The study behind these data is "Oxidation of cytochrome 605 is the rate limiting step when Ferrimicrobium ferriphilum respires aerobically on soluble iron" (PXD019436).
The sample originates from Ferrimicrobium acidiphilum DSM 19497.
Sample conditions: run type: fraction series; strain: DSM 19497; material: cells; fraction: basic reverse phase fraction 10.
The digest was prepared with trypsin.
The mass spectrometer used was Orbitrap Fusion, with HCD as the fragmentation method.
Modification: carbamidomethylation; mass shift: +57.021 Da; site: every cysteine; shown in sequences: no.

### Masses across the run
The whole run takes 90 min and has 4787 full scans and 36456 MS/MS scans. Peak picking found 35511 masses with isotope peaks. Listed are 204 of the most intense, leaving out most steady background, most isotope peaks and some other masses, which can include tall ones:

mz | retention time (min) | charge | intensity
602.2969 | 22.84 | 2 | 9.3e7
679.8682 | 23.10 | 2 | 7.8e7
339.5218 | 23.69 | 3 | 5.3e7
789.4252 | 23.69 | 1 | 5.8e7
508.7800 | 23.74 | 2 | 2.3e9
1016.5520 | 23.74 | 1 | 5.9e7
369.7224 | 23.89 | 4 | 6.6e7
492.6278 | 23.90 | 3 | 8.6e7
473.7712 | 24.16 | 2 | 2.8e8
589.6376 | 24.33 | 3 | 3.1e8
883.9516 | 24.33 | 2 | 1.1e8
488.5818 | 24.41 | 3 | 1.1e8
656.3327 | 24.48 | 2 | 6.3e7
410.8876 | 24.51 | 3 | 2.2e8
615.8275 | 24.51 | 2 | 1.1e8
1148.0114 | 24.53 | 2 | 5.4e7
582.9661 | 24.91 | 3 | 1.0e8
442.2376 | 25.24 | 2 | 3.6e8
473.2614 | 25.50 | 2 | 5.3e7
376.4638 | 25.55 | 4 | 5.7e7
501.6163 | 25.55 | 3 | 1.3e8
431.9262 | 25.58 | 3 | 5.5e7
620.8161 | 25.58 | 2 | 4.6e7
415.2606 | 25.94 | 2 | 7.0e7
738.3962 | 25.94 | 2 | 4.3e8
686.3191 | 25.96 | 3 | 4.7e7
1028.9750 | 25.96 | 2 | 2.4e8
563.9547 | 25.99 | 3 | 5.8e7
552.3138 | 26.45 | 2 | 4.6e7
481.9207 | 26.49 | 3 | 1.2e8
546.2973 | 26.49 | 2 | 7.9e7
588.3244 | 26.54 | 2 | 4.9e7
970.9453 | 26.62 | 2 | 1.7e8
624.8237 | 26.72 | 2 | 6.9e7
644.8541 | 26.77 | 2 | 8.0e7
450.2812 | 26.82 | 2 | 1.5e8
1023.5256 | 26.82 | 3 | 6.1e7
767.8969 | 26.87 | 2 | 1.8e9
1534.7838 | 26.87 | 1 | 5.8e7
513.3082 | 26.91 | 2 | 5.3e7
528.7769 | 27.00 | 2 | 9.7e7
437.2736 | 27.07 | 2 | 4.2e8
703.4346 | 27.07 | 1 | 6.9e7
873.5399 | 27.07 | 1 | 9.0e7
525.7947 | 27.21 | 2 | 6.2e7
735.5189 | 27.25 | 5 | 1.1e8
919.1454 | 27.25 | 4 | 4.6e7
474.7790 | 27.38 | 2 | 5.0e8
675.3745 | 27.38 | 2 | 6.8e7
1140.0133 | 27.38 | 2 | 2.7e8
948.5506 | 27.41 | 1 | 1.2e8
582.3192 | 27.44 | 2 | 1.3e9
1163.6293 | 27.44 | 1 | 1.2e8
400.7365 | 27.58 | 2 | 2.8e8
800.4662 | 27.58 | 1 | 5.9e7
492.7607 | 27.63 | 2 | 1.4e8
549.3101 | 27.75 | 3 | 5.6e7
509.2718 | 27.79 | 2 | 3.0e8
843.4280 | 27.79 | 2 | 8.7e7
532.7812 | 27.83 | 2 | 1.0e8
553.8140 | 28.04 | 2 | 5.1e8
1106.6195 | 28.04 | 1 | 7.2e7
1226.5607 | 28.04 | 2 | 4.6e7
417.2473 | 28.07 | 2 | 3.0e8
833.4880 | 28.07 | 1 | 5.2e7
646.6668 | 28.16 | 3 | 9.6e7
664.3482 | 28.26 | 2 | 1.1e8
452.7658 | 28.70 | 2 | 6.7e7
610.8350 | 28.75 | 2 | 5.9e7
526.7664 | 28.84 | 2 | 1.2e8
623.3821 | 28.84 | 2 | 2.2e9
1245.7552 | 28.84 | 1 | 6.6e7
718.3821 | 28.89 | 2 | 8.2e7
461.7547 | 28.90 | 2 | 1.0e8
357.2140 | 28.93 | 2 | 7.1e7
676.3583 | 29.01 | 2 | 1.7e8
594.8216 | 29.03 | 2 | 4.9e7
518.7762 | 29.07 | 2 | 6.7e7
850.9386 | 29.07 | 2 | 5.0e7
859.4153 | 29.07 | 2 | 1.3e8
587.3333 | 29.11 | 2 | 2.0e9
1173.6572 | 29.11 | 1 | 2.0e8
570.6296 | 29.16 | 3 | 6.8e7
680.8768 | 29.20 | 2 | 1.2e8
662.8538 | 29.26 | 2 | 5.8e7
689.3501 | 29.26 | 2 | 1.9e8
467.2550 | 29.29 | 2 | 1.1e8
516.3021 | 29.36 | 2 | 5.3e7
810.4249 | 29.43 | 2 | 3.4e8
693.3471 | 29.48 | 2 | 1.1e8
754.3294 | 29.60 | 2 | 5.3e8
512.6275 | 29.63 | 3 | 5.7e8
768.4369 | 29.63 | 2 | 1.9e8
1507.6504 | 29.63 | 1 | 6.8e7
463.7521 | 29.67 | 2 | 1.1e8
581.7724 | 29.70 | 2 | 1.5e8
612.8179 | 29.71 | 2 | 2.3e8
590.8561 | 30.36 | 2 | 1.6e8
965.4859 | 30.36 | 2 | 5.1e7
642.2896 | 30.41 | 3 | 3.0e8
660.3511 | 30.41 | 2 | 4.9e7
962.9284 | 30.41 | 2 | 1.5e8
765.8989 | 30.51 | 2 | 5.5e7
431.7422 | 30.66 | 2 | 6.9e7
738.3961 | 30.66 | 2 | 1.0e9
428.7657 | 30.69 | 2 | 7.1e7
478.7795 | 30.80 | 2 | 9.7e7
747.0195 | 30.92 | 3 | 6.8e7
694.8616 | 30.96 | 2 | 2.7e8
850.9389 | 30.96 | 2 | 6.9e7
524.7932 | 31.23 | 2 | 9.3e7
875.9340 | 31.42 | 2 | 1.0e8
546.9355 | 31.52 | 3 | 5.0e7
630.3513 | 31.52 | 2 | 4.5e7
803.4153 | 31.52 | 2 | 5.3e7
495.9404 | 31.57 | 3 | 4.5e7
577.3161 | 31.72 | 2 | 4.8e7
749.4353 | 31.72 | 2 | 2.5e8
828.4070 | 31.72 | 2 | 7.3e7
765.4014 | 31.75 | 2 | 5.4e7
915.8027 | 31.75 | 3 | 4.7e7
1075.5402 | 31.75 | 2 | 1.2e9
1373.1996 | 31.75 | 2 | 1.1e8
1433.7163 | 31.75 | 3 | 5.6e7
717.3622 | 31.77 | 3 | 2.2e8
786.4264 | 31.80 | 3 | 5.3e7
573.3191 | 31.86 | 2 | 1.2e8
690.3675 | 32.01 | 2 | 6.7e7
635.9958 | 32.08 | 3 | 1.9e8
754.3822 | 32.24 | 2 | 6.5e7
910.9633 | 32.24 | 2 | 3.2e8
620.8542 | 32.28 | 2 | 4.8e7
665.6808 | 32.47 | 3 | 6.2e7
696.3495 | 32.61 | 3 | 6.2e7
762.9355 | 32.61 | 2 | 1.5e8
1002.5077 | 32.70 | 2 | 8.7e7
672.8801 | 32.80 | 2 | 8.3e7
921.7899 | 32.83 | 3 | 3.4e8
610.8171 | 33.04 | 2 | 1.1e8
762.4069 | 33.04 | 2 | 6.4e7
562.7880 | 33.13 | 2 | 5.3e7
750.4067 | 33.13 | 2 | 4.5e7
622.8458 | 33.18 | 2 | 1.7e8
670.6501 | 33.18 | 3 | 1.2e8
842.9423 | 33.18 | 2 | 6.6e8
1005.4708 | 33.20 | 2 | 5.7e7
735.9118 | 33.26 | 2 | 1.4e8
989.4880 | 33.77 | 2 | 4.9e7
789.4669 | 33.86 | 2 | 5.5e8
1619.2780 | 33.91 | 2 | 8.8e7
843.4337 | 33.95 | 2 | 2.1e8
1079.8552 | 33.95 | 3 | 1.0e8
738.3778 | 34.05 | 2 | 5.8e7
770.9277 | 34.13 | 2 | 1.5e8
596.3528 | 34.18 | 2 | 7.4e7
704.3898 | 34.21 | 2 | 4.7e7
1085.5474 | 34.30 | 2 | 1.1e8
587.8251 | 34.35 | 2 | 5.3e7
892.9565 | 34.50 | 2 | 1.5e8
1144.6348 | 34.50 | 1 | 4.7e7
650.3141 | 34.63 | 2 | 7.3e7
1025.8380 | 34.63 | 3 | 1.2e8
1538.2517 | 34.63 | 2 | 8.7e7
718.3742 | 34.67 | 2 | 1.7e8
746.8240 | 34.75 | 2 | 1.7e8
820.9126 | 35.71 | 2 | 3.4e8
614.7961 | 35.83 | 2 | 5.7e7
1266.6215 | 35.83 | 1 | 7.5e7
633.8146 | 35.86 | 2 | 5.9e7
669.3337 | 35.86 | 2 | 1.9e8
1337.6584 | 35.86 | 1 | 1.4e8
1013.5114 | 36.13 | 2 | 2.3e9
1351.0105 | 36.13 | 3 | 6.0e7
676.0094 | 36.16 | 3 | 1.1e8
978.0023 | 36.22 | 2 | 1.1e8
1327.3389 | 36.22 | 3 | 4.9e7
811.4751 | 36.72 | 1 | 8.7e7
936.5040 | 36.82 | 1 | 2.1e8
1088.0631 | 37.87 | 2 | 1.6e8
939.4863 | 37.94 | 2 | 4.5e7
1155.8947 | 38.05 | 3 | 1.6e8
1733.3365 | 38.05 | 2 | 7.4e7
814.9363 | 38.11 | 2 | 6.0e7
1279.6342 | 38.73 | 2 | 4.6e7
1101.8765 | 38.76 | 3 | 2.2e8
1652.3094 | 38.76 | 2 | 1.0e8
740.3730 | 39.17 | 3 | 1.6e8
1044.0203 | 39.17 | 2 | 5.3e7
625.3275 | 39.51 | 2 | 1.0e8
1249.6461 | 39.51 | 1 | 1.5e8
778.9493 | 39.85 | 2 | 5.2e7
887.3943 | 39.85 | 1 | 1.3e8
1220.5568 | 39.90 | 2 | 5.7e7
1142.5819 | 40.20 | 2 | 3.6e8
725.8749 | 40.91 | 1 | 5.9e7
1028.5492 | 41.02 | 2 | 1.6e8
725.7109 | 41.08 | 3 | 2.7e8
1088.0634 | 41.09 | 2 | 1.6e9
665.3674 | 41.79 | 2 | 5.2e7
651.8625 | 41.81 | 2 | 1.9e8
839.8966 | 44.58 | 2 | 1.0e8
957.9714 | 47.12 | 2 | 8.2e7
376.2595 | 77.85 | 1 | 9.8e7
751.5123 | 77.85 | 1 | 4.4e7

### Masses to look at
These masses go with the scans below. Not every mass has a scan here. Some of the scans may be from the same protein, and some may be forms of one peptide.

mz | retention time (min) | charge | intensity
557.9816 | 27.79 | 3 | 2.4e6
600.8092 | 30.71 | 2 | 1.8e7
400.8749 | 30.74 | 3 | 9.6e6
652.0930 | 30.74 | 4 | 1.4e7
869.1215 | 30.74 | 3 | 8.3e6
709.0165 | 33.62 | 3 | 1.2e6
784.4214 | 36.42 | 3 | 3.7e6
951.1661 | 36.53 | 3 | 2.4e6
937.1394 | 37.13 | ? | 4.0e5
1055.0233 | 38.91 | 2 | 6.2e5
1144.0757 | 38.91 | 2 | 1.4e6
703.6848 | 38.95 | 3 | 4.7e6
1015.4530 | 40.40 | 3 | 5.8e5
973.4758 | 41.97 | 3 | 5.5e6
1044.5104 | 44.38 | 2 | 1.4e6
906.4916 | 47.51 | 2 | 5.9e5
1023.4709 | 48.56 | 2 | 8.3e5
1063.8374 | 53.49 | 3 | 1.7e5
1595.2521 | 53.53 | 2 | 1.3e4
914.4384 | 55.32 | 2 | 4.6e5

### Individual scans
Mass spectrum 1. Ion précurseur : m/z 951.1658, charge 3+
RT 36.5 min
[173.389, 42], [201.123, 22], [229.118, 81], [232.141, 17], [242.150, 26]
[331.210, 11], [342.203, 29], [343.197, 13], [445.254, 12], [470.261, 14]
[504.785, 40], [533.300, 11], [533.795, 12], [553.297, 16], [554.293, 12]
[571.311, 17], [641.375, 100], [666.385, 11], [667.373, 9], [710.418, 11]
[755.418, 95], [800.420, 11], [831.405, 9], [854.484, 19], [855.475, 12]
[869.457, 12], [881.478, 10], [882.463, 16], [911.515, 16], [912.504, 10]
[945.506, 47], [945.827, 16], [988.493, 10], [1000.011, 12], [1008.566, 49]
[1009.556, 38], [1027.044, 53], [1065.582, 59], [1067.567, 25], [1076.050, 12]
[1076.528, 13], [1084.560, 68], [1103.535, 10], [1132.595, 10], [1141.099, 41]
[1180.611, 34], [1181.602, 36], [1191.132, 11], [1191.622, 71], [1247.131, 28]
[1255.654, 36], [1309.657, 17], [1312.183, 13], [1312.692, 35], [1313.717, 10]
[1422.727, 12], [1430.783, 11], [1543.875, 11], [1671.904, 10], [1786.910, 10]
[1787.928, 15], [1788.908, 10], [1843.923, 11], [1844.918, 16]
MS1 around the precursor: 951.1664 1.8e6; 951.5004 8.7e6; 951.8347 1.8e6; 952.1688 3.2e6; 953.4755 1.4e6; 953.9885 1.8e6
Assignments:
201.123 a2
229.118 b2
232.141 y2
242.150 int. IQ
331.210 y3
342.203 b3
343.197 int. IQT
445.254 y4
470.261 b4
504.785 y10²⁺
533.300 y11²⁺
553.297 b5-H2O
571.311 b5
641.375 y6
666.385 b6-H2O
667.373 b6-NH3
755.418 y7
854.484 y8
911.515 y9
945.506 y18²⁺
1008.566 y10
1027.044 y19²⁺
1065.582 y11
1076.050 y20-NH3²⁺
1084.560 y20²⁺
1132.595 y21-NH3²⁺
1141.099 y21²⁺
1180.611 y12
1191.622 y22²⁺
1247.131 y23-NH3²⁺
1255.654 y23²⁺
1309.657 y13
1312.183 y24²⁺
1312.692 y24²⁺ isotope
1422.727 y14
1671.904 b14
1786.910 b15
1787.928 b15 isotope
1843.923 b16
1844.918 b16 isotope
Best candidate: VEIQTIDYPKLELQ[Deamidated]DGPGVNPVNVGR - very high

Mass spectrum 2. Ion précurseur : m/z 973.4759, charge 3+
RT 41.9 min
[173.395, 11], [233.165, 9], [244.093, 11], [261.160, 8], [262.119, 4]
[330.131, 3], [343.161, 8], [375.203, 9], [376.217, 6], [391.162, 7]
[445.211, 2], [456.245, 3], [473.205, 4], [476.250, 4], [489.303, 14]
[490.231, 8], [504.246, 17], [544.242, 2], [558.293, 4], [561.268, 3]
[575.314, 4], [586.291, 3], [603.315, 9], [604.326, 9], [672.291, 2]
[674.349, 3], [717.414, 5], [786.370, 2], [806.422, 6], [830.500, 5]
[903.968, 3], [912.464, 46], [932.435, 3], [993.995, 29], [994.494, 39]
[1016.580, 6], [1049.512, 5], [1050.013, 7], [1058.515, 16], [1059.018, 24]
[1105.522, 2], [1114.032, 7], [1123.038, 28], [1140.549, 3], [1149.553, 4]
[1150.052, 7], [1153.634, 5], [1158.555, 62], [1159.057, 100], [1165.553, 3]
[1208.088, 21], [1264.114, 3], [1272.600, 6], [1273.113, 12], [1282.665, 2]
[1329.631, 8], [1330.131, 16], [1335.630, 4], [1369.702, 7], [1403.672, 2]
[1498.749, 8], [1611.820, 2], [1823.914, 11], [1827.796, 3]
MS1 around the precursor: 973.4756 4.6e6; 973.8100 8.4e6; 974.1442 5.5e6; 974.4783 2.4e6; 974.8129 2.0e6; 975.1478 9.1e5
Assignments:
233.165 a2
244.093 int. NE
261.160 b2
262.119 int. FN
330.131 int. AEE
343.161 int. NEV
375.203 b3
376.217 y4
391.162 int. FNE
476.250 a4
489.303 y5
490.231 int. FNEV
504.246 b4
586.291 b5-NH3
603.315 b5
604.326 y6
674.349 b6
717.414 y7
786.370 b7-NH3
806.422 y14²⁺
830.500 y8
912.464 y16²⁺
932.435 b8
993.995 y17²⁺
994.494 y17²⁺ isotope
1016.580 y9
1049.512 y18-H2O²⁺
1050.013 y18-NH3²⁺
1058.515 y18²⁺
1059.018 y18²⁺ isotope
1114.032 y19-H2O²⁺
1123.038 y19²⁺
1150.052 y20-NH3²⁺
1153.634 y10
1158.555 y20²⁺
1159.057 y20²⁺ isotope
1208.088 y21²⁺
1272.600 y22²⁺
1282.665 y11
1329.631 y23²⁺
1330.131 y23²⁺ isotope
1369.702 y12
1498.749 y13
1611.820 y14
1823.914 y16
Best candidate: IFNEVAEEYPDIESEHWIIDIGTAK - very high

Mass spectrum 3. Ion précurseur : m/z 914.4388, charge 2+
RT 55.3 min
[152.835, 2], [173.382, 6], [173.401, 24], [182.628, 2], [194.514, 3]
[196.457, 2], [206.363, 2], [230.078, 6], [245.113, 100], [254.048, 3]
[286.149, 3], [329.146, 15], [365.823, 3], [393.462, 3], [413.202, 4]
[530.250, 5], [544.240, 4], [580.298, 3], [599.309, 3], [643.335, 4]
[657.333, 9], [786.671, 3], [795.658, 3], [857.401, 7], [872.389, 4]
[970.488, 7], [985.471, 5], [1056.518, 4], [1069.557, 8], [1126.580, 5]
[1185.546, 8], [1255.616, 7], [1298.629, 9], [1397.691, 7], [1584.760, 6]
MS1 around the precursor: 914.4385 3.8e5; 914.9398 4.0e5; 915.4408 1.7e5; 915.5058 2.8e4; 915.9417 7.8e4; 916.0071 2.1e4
Assignments:
230.078 b2
245.113 y2
329.146 b3
413.202 int. PLSD
530.250 y5
643.335 y6
657.333 int. PLSDMI
872.389 b8
985.471 b9
1056.518 b10
1185.546 b11
1298.629 b12
1397.691 b13
Best candidate: NDVPLSDMIAELVGEPE - very high

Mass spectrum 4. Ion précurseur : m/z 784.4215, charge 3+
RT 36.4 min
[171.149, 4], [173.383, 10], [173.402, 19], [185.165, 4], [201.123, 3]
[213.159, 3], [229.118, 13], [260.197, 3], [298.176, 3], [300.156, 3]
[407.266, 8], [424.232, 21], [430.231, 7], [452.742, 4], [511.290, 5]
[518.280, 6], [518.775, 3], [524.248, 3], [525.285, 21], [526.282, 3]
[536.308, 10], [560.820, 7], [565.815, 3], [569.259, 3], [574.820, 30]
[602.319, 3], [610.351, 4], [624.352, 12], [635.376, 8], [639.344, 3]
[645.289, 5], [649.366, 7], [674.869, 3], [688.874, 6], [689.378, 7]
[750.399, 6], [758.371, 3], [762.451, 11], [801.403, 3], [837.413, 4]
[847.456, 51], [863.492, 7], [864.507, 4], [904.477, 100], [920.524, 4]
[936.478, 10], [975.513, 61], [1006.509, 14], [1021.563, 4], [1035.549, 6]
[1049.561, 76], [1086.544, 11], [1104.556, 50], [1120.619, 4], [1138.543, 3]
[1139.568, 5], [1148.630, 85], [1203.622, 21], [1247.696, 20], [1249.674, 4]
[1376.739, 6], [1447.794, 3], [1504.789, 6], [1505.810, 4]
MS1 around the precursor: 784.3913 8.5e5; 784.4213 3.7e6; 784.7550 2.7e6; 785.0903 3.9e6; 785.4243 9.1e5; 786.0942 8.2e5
Assignments:
185.165 a2
201.123 int. EV-CO
213.159 b2
229.118 int. EV
260.197 y2
300.156 int. VEA
407.266 y3
424.232 y7²⁺
452.742 y8²⁺
525.285 b10²⁺
536.308 y4
565.815 b11-H2O²⁺
574.820 b11²⁺
602.319 y11²⁺
624.352 b12²⁺
635.376 y5
649.366 b6
688.874 b13²⁺
689.378 b13²⁺ isotope
750.399 y6
762.451 b7
847.456 y7
863.492 b8
904.477 y8
920.524 b9
975.513 y9
1021.563 a10
1049.561 b10
1086.544 y10-H2O
1104.556 y10
1148.630 b11
1203.622 y11
1247.696 b12
1376.739 b13
1504.789 b15
Best candidate: LVLGHEITGEVVEAGPDVEFIK - very high

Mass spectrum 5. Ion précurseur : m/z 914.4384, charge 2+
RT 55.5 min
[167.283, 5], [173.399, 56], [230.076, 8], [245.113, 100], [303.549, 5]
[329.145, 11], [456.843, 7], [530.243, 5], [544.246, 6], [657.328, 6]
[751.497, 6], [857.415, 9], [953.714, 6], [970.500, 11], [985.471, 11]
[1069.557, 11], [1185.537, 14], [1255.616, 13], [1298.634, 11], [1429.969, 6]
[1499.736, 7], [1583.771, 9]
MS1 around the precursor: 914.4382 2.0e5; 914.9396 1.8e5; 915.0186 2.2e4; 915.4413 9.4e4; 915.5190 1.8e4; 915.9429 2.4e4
The same precursor as scan 3 and at about the same time. The peaks in common include scan 3's b2, b3, b9, b11, b12, y2 and y5.
Assignments:
230.076 b2
245.113 y2
329.145 b3
530.243 y5
544.246 int. PLSDM
657.328 int. PLSDMI
985.471 b9
1185.537 b11
1298.634 b12
1499.736 y14
1583.771 b15
Best candidate: NDVPLSDMIAELVGEPE - high

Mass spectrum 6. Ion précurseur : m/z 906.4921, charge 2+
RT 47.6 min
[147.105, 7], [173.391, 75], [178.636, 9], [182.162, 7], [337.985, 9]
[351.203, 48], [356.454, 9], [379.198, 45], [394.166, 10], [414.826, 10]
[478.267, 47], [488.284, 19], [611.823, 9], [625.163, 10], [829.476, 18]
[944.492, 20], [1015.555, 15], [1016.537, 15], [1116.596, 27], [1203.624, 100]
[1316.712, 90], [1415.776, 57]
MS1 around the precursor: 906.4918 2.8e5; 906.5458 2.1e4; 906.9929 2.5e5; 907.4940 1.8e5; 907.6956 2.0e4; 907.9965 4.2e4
Assignments:
379.198 b4-H2O
478.267 b5-H2O
488.284 y4
829.476 y7
944.492 y8
1015.555 y9
1116.596 y10
1203.624 y11
1316.712 y12
1415.776 y13
Best candidate: EPGIVLSTADLIDQ[Deamidated]LAR - high

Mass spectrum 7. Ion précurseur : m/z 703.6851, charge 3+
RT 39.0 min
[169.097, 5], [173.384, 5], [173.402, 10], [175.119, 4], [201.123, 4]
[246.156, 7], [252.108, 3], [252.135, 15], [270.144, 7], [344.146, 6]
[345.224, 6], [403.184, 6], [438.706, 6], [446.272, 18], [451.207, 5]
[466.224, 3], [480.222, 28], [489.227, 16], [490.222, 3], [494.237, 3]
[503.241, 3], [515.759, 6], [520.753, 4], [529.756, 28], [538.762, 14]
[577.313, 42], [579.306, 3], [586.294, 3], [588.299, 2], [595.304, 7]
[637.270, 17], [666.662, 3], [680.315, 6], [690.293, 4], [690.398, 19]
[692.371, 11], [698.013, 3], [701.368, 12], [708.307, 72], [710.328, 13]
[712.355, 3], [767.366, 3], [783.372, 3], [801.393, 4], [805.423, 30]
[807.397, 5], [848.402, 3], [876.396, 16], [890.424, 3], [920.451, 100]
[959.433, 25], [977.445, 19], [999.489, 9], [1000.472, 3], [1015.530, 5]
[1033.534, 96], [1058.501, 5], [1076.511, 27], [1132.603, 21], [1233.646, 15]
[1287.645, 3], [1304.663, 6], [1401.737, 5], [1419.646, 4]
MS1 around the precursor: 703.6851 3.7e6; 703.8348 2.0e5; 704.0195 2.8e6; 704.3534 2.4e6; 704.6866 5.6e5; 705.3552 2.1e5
Assignments:
169.097 int. AP
175.119 y1
201.123 int. TV
246.156 y2
252.108 b3
252.135 int. PAT-H2O
270.144 int. PAT
344.146 int. LN[Deamidated]D
345.224 y3
403.184 b10²⁺
438.706 b11²⁺
446.272 y4
451.207 b6
480.222 b12-H2O²⁺
489.227 b12²⁺
529.756 b13-H2O²⁺
538.762 b13²⁺
577.313 y5
586.294 b14-H2O²⁺
595.304 b14²⁺
637.270 b8
680.315 a9
690.293 b9-H2O
690.398 y6
692.371 y13-H2O²⁺
698.013 p-NH3³⁺
701.368 y13²⁺
708.307 b9
710.328 b16²⁺
805.423 y7
848.402 a11
876.396 b11
920.451 y8
959.433 b12-H2O
977.445 b12
1015.530 y9-H2O
1033.534 y9
1058.501 b13-H2O
1076.511 b13
1132.603 y10
1233.646 y11
1401.737 y13
1419.646 b16
Best candidate: GHGAGAGEAPATVLN[Deamidated]DIMTVAR - very high

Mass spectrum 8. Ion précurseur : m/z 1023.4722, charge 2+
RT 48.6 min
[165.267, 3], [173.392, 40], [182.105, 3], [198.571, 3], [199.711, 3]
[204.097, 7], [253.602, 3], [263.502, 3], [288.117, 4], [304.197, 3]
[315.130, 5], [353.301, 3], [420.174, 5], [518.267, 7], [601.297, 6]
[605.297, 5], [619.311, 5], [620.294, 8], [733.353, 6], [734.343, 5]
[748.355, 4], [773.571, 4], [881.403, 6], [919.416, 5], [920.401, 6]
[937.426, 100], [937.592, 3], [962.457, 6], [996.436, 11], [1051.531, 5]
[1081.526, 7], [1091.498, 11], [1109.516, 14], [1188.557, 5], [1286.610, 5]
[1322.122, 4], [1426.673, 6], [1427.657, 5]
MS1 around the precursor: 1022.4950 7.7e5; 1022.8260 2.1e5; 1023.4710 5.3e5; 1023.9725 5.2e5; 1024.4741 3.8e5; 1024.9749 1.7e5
Assignments:
204.097 y2
288.117 b3
315.130 y3-H2O
420.174 y4
518.267 int. PGYSL
601.297 b6-H2O
605.297 int. PGYSLS
619.311 b6
620.294 y6
748.355 b7-H2O
881.403 b8
919.416 y9-H2O
920.401 y9-NH3
937.426 y9
996.436 b9
1081.526 a10
1091.498 b10-H2O
1109.516 b10
1188.557 b11-H2O
1426.673 b13
1427.657 y13
Best candidate: TEGLFAFDDIPGYSLSQ[Deamidated]GQ - high

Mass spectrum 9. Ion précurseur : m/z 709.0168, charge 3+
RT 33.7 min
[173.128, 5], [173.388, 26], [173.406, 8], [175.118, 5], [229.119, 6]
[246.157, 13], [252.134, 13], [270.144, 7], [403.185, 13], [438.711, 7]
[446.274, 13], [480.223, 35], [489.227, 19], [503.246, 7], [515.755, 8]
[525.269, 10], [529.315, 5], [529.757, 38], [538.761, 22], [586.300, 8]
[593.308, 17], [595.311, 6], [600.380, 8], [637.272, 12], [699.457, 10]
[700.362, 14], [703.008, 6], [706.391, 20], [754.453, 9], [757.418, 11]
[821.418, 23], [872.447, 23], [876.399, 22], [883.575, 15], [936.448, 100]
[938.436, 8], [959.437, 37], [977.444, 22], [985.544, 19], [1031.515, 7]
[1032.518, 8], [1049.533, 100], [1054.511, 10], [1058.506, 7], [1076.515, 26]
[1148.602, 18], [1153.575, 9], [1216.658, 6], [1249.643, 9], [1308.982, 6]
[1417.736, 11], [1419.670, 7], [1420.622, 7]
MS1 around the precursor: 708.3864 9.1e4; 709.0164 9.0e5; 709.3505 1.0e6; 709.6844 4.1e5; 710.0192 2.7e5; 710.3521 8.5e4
Compared with scan 7, this peptide measures about 16.00 Da heavier. The peaks in common include scan 7's b12²⁺, b13, b13²⁺, b14²⁺, b16, y1, y2 and y4. Shifted by that mass: scan 7's y5 to 593.308, y6 to 706.391, y7 to 821.418, y8 to 936.448, y9 to 1049.533.
Assignments:
175.118 y1
229.119 int. LN[Deamidated]
246.157 y2
252.134 int. PAT-H2O
270.144 int. PAT
403.185 b10²⁺
446.274 y4
480.223 b12-H2O²⁺
489.227 b12²⁺
525.269 y9²⁺
529.757 b13-H2O²⁺
538.761 b13²⁺
586.300 b14-H2O²⁺
593.308 y5
595.311 b14²⁺
637.272 b8
700.362 y13-H2O²⁺
703.008 p-H2O³⁺
706.391 y6
757.418 y7-CH4SO
821.418 y7
872.447 y8-CH4SO
876.399 b11
936.448 y8
959.437 b12-H2O
977.444 b12
1031.515 y9-H2O
1032.518 y9-NH3
1049.533 y9
1058.506 b13-H2O
1076.515 b13
1148.602 y10
1249.643 y11
1417.736 y13
1419.670 b16
Best candidate: GHGAGAGEAPATVLN[Deamidated]DIM[Oxidation]TVAR - very high

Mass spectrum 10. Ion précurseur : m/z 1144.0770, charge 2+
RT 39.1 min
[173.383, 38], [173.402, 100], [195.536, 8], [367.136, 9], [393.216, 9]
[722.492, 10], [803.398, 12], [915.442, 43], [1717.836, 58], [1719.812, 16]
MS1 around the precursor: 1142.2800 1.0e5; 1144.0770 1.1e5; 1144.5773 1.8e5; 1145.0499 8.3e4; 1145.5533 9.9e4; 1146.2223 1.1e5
Assignments:
915.442 y9
1717.836 y17
Best candidate: AGASLGIPGLYVTGDPGGIDEEAK - low

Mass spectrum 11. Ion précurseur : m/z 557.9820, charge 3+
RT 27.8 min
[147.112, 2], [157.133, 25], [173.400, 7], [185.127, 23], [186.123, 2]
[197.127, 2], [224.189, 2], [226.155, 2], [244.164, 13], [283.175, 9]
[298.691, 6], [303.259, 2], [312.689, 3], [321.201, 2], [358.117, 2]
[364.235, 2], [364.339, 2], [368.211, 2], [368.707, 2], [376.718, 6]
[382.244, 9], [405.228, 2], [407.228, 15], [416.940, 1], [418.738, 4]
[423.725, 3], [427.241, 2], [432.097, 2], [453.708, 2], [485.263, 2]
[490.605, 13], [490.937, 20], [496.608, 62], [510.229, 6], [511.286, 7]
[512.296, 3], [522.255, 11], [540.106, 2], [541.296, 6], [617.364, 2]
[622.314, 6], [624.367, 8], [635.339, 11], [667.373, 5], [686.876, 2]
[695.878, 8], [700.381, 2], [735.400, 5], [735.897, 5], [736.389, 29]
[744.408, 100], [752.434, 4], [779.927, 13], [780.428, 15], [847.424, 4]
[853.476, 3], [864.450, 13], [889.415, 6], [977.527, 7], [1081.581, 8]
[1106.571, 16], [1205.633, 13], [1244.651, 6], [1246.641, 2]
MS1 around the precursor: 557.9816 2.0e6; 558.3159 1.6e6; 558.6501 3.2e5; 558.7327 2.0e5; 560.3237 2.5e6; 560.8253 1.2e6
Assignments:
147.112 y1
157.133 a2
185.127 b2
186.123 int. GK
226.155 y2-H2O
244.164 y2
283.175 int. PGK
382.244 int. PGKV
407.228 y3
423.725 y7-H2O²⁺
496.608 y13³⁺
511.286 int. PGKVE
522.255 y4
624.367 int. PGKVEI
635.339 y5
667.373 y11²⁺
686.876 y12-H2O²⁺
695.878 y12²⁺
735.400 y13-H2O²⁺
735.897 y13-NH3²⁺
736.389 y6
744.408 y13²⁺
779.927 y14²⁺
780.428 y14²⁺ isotope
847.424 y7-NH3
864.450 y7
977.527 y8
1106.571 y9
1205.633 y10
Best candidate: IAPGKVEIQTIDYPK - very high

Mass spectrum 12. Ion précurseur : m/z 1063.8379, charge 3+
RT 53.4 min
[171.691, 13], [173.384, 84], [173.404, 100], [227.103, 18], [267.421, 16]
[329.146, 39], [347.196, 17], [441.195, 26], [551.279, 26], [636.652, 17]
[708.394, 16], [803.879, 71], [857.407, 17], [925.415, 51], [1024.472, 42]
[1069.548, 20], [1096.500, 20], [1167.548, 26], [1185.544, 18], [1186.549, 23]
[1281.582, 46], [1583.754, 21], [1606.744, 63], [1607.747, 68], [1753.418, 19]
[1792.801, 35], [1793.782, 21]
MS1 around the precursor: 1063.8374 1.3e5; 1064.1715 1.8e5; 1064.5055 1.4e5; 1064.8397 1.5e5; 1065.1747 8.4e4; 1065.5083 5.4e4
Against scan 3, the neutral mass is about 1361.63 Da heavier. The peaks in common include that scan's b3 and b11. Shifted by that mass: that scan's y2 to 1606.744 (y15 here).
Assignments:
227.103 int. EP
329.146 b3
347.196 y3
441.195 int. PEVD
551.279 y5
803.879 y15²⁺
925.415 y8
1024.472 y9
1167.548 b11-H2O
1185.544 b11
1186.549 b11 isotope
1281.582 y12
1583.754 b15
1606.744 y15
1607.747 y15 isotope
1792.801 y17
Best candidate: NDVPLSDMIAELVGEPEVDAAVDCVGFEAK - high

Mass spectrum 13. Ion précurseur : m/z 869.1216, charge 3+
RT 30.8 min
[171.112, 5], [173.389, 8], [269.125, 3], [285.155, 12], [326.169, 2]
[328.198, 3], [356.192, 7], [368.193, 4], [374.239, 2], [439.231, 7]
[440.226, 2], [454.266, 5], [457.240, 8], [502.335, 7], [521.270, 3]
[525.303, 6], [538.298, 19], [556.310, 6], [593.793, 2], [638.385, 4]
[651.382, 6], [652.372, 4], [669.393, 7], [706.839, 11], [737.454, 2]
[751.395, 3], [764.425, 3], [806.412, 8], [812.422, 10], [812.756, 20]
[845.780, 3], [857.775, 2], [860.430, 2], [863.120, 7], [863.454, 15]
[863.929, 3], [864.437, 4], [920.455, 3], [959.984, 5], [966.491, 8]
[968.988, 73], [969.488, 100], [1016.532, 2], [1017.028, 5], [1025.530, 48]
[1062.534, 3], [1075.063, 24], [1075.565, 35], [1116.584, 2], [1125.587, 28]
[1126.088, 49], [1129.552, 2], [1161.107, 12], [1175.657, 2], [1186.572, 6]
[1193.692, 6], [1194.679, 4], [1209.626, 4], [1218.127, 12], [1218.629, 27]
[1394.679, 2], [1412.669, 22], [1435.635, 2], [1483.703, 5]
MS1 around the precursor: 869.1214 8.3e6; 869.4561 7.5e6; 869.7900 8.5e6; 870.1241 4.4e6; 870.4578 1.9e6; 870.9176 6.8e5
Assignments:
171.112 b2
285.155 b3
326.169 int. PLD
328.198 a4
356.192 b4
374.239 y4
439.231 b5-H2O
454.266 int. PLDK
457.240 b5
502.335 y5
525.303 int. PLDKA
538.298 b6-H2O
556.310 b6
593.793 y11²⁺
651.382 b7-H2O
652.372 b7-NH3
669.393 b7
706.839 y13²⁺
764.425 y7
806.412 y15²⁺
812.422 y23³⁺
812.756 y23³⁺ isotope
863.120 p-H2O³⁺
863.454 p-NH3³⁺
920.455 y17²⁺
959.984 y18-H2O²⁺
966.491 y9
968.988 y18²⁺
969.488 y18²⁺ isotope
1016.532 y19-H2O²⁺
1017.028 y19-H2O²⁺ isotope
1025.530 y19²⁺
1075.063 y20²⁺
1075.565 y20²⁺ isotope
1125.587 y21²⁺
1126.088 y21²⁺ isotope
1129.552 y10
1161.107 y22²⁺
1186.572 y11
1193.692 b12
1209.626 y23-NH3²⁺
1218.127 y23²⁺
1218.629 y23²⁺ isotope
1412.669 y13
1483.703 y14
Best candidate: AVNATVLPLDKAPEGYSDFDKGVAK - very high

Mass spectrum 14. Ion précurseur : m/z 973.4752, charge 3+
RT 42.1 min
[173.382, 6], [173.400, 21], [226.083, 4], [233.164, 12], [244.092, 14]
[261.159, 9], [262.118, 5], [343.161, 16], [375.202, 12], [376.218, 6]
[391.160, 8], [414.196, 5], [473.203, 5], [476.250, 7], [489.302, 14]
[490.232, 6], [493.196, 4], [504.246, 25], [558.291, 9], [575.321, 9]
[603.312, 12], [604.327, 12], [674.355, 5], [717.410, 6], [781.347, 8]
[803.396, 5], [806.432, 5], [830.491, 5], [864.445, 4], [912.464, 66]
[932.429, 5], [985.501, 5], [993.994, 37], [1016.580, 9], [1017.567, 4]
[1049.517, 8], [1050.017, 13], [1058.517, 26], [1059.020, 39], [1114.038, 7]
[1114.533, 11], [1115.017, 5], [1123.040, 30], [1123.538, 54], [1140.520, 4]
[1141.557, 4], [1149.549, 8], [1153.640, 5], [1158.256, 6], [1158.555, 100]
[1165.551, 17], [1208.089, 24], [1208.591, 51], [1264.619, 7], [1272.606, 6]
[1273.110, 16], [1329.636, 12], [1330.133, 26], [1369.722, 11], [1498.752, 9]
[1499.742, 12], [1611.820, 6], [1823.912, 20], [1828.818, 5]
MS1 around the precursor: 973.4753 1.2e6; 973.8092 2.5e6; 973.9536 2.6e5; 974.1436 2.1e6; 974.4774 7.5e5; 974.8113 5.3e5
Same precursor as scan 2 and at about the same time. Shared peaks include scan 2's y16²⁺, y17²⁺, y18²⁺, y19²⁺, y20²⁺, y21²⁺, y22²⁺ and y23²⁺.
Assignments:
226.083 int. NE-H2O
233.164 a2
244.092 int. NE
261.159 b2
262.118 int. FN
343.161 int. NEV
375.202 b3
376.218 y4
391.160 int. FNE
414.196 int. NEVA
476.250 a4
489.302 y5
490.232 int. FNEV
493.196 int. AEEY
504.246 b4
575.321 a5
603.312 b5
604.327 y6
674.355 b6
717.410 y7
803.396 b7
806.432 y14²⁺
830.491 y8
912.464 y16²⁺
932.429 b8
993.994 y17²⁺
1016.580 y9
1049.517 y18-H2O²⁺
1050.017 y18-NH3²⁺
1058.517 y18²⁺
1059.020 y18²⁺ isotope
1114.038 y19-H2O²⁺
1114.533 y19-NH3²⁺
1123.040 y19²⁺
1123.538 y19²⁺ isotope
1149.549 b19-NH3²⁺
1153.640 y10
1158.555 y20²⁺
1208.089 y21²⁺
1208.591 y21²⁺ isotope
1272.606 y22²⁺
1273.110 y22²⁺ isotope
1329.636 y23²⁺
1330.133 y23²⁺ isotope
1369.722 y12
1498.752 y13
1611.820 y14
1823.912 y16
Best candidate: IFNEVAEEYPDIESEHWIIDIGTAK - very high

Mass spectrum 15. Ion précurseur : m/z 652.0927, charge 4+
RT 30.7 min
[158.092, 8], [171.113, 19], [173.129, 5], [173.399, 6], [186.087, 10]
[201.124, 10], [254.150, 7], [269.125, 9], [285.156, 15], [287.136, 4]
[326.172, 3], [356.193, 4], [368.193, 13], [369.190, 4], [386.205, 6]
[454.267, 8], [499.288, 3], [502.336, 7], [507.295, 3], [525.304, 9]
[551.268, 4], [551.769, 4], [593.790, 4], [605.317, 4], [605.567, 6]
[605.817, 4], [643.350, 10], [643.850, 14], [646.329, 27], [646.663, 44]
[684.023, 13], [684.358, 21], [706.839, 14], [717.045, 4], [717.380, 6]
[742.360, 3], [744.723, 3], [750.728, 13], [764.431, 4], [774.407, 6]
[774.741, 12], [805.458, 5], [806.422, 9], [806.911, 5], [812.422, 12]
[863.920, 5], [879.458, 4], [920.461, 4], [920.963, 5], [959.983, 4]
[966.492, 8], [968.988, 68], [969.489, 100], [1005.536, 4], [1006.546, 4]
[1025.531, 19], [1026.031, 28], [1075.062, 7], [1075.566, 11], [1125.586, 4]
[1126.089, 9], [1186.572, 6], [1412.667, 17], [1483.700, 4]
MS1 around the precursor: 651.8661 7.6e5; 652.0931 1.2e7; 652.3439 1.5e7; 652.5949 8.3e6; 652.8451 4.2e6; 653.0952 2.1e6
Same neutral mass as scan 13, at another charge and at about the same time. The peaks in common include that scan's y13²⁺, y14, y17²⁺, y18²⁺, y19²⁺, y20²⁺, y21²⁺ and y23³⁺.
Assignments:
158.092 int. NA-CO
171.113 b2
186.087 int. NA
201.124 y2-NH3
269.125 int. NAT-H2O
285.156 b3
287.136 int. NAT
326.172 int. PLD
356.193 b4
386.205 int. VNAT
454.267 int. PLDK
502.336 y5
525.304 int. PLDKA
593.790 y11²⁺
646.329 y18³⁺
646.663 y18³⁺ isotope
684.023 y19³⁺
684.358 y19³⁺ isotope
706.839 y13²⁺
717.045 y20³⁺
717.380 y20³⁺ isotope
742.360 y14²⁺
750.728 y21³⁺
764.431 y7
774.407 y22³⁺
774.741 y22³⁺ isotope
812.422 y23³⁺
863.920 y16²⁺
879.458 y8
920.461 y17²⁺
920.963 y17²⁺ isotope
959.983 y18-H2O²⁺
966.492 y9
968.988 y18²⁺
969.489 y18²⁺ isotope
1025.531 y19²⁺
1026.031 y19²⁺ isotope
1075.062 y20²⁺
1075.566 y20²⁺ isotope
1125.586 y21²⁺
1126.089 y21²⁺ isotope
1186.572 y11
1412.667 y13
1483.700 y14
Best candidate: AVNATVLPLDKAPEGYSDFDKGVAK - very high

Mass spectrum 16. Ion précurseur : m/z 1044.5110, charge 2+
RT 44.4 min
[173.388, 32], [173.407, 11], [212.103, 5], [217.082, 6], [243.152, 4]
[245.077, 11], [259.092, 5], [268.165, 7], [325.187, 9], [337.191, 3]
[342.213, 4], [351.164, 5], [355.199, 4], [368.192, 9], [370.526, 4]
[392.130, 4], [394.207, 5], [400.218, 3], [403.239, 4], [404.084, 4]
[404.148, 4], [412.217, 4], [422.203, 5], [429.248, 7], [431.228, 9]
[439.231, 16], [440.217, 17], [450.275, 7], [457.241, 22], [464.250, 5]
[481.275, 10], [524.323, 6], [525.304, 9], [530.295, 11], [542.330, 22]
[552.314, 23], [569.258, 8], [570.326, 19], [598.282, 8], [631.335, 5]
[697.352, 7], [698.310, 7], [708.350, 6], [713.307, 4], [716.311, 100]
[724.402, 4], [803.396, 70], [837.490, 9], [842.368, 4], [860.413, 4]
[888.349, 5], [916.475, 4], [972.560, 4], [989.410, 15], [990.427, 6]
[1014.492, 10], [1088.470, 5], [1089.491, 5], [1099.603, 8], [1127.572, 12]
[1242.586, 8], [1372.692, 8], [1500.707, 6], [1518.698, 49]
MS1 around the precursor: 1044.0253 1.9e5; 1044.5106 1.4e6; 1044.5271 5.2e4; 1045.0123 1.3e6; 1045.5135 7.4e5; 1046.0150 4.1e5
Assignments:
212.103 int. PGG
217.082 int. DE-CO
245.077 int. DE
259.092 y2-H2O
268.165 int. GIP
325.187 int. GIPG
392.130 y3
400.218 b5
429.248 a6
431.228 int. PGLY
439.231 b6-H2O
440.217 int. PGGID
457.241 b6
530.295 int. PGLYV
542.330 a7
552.314 b7-H2O
569.258 int. PGGIDE
570.326 b7
698.310 y7-H2O
716.311 y7
724.402 b9
837.490 b10
888.349 y9
989.410 y10
1088.470 y11
1099.603 b12
1372.692 b15
1500.707 y15-H2O
1518.698 y15
Best candidate: AGASLGIPGLYVTGDPGGIDEE - high

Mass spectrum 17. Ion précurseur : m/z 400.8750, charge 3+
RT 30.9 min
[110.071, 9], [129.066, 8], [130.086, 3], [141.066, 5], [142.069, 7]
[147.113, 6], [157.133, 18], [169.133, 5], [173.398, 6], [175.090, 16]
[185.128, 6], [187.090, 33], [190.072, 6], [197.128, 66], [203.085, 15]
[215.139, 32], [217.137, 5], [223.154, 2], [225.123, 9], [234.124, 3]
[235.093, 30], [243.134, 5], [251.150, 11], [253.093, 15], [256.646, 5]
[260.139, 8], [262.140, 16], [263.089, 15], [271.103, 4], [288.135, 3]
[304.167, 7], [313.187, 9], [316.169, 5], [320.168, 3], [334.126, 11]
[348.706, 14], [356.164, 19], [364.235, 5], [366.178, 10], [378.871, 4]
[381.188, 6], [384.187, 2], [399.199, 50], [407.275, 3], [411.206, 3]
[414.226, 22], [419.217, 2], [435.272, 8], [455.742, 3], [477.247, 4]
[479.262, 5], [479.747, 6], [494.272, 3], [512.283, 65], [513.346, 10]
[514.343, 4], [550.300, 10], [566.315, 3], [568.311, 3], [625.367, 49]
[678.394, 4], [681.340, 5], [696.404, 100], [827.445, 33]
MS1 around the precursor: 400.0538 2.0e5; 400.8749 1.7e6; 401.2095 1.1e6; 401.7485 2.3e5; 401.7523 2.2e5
Assignments:
110.071 imm(H)
130.086 y1-NH3
147.113 y1
157.133 int. AI-CO
175.090 int. MA-CO
185.128 int. AI
203.085 int. MA
215.139 a2
223.154 int. LH-CO
225.123 b2-H2O
235.093 int. MM-CO
243.134 b2
251.150 int. LH
253.093 int. HD
256.646 y4²⁺
262.140 y2
263.089 int. MM
313.187 y5²⁺
316.169 int. MAI
320.168 y8³⁺
334.126 int. MMA
348.706 y6²⁺
356.164 b3-H2O
364.235 int. ILH
366.178 int. LHD
381.188 y3-H2O
399.199 y3
414.226 y7²⁺
435.272 int. AILH
479.262 int. ILHD
479.747 y8²⁺
494.272 y4-H2O
512.283 y4
625.367 y5
678.394 y6-H2O
696.404 y6
827.445 y7
Best candidate: ELMMAILHDK - very high

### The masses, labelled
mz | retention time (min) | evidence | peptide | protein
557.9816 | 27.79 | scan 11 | IAPGKVEIQTIDYPK | fdhA
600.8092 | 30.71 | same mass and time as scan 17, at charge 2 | ELMMAILHDK | fdhA
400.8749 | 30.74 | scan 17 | ELMMAILHDK | fdhA
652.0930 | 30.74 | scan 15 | AVNATVLPLDKAPEGYSDFDKGVAK | fdhA
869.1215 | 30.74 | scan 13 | AVNATVLPLDKAPEGYSDFDKGVAK | fdhA
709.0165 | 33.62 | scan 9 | GHGAGAGEAPATVLN[Deamidated]DIM[Oxidation]TVAR | fdhA
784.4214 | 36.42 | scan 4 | LVLGHEITGEVVEAGPDVEFIK | fdhA
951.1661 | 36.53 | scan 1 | VEIQTIDYPKLELQ[Deamidated]DGPGVNPVNVGR | fdhA
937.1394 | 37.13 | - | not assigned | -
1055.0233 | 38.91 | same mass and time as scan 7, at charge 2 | GHGAGAGEAPATVLN[Deamidated]DIMTVAR | fdhA
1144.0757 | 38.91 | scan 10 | AGASLGIPGLYVTGDPGGIDEEAK (uncertain) | fdhA, if the peptide is right
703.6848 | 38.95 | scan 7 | GHGAGAGEAPATVLN[Deamidated]DIMTVAR | fdhA
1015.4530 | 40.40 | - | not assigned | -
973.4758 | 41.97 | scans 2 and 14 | IFNEVAEEYPDIESEHWIIDIGTAK | icd1
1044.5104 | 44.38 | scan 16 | AGASLGIPGLYVTGDPGGIDEE | fdhA
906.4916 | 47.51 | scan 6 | EPGIVLSTADLIDQ[Deamidated]LAR | icd1
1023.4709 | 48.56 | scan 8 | TEGLFAFDDIPGYSLSQ[Deamidated]GQ | icd1
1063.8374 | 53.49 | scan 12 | NDVPLSDMIAELVGEPEVDAAVDCVGFEAK | fdhA
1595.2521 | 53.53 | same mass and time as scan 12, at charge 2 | NDVPLSDMIAELVGEPEVDAAVDCVGFEAK | fdhA
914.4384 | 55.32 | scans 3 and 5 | NDVPLSDMIAELVGEPE | fdhA

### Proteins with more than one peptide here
- Scans 1, 3, 4, 5, 7, 9, 11, 12, 13, 15, 16 and 17: 9 peptides of Glutathione-independent formaldehyde dehydrogenase (fdhA, A0A0D8FW21). These scans cover residues 10-40, 73-94, 248-321, 354-363 and 369-393 of its 405 residues. Scan 10 may belong here too.
- Scans 2, 6, 8 and 14: 3 peptides of Isocitrate dehydrogenase [NADP] (icd1, A0A0D8FWG7). These scans cover residues 191-215, 438-454 and 465-483 of its 483 residues.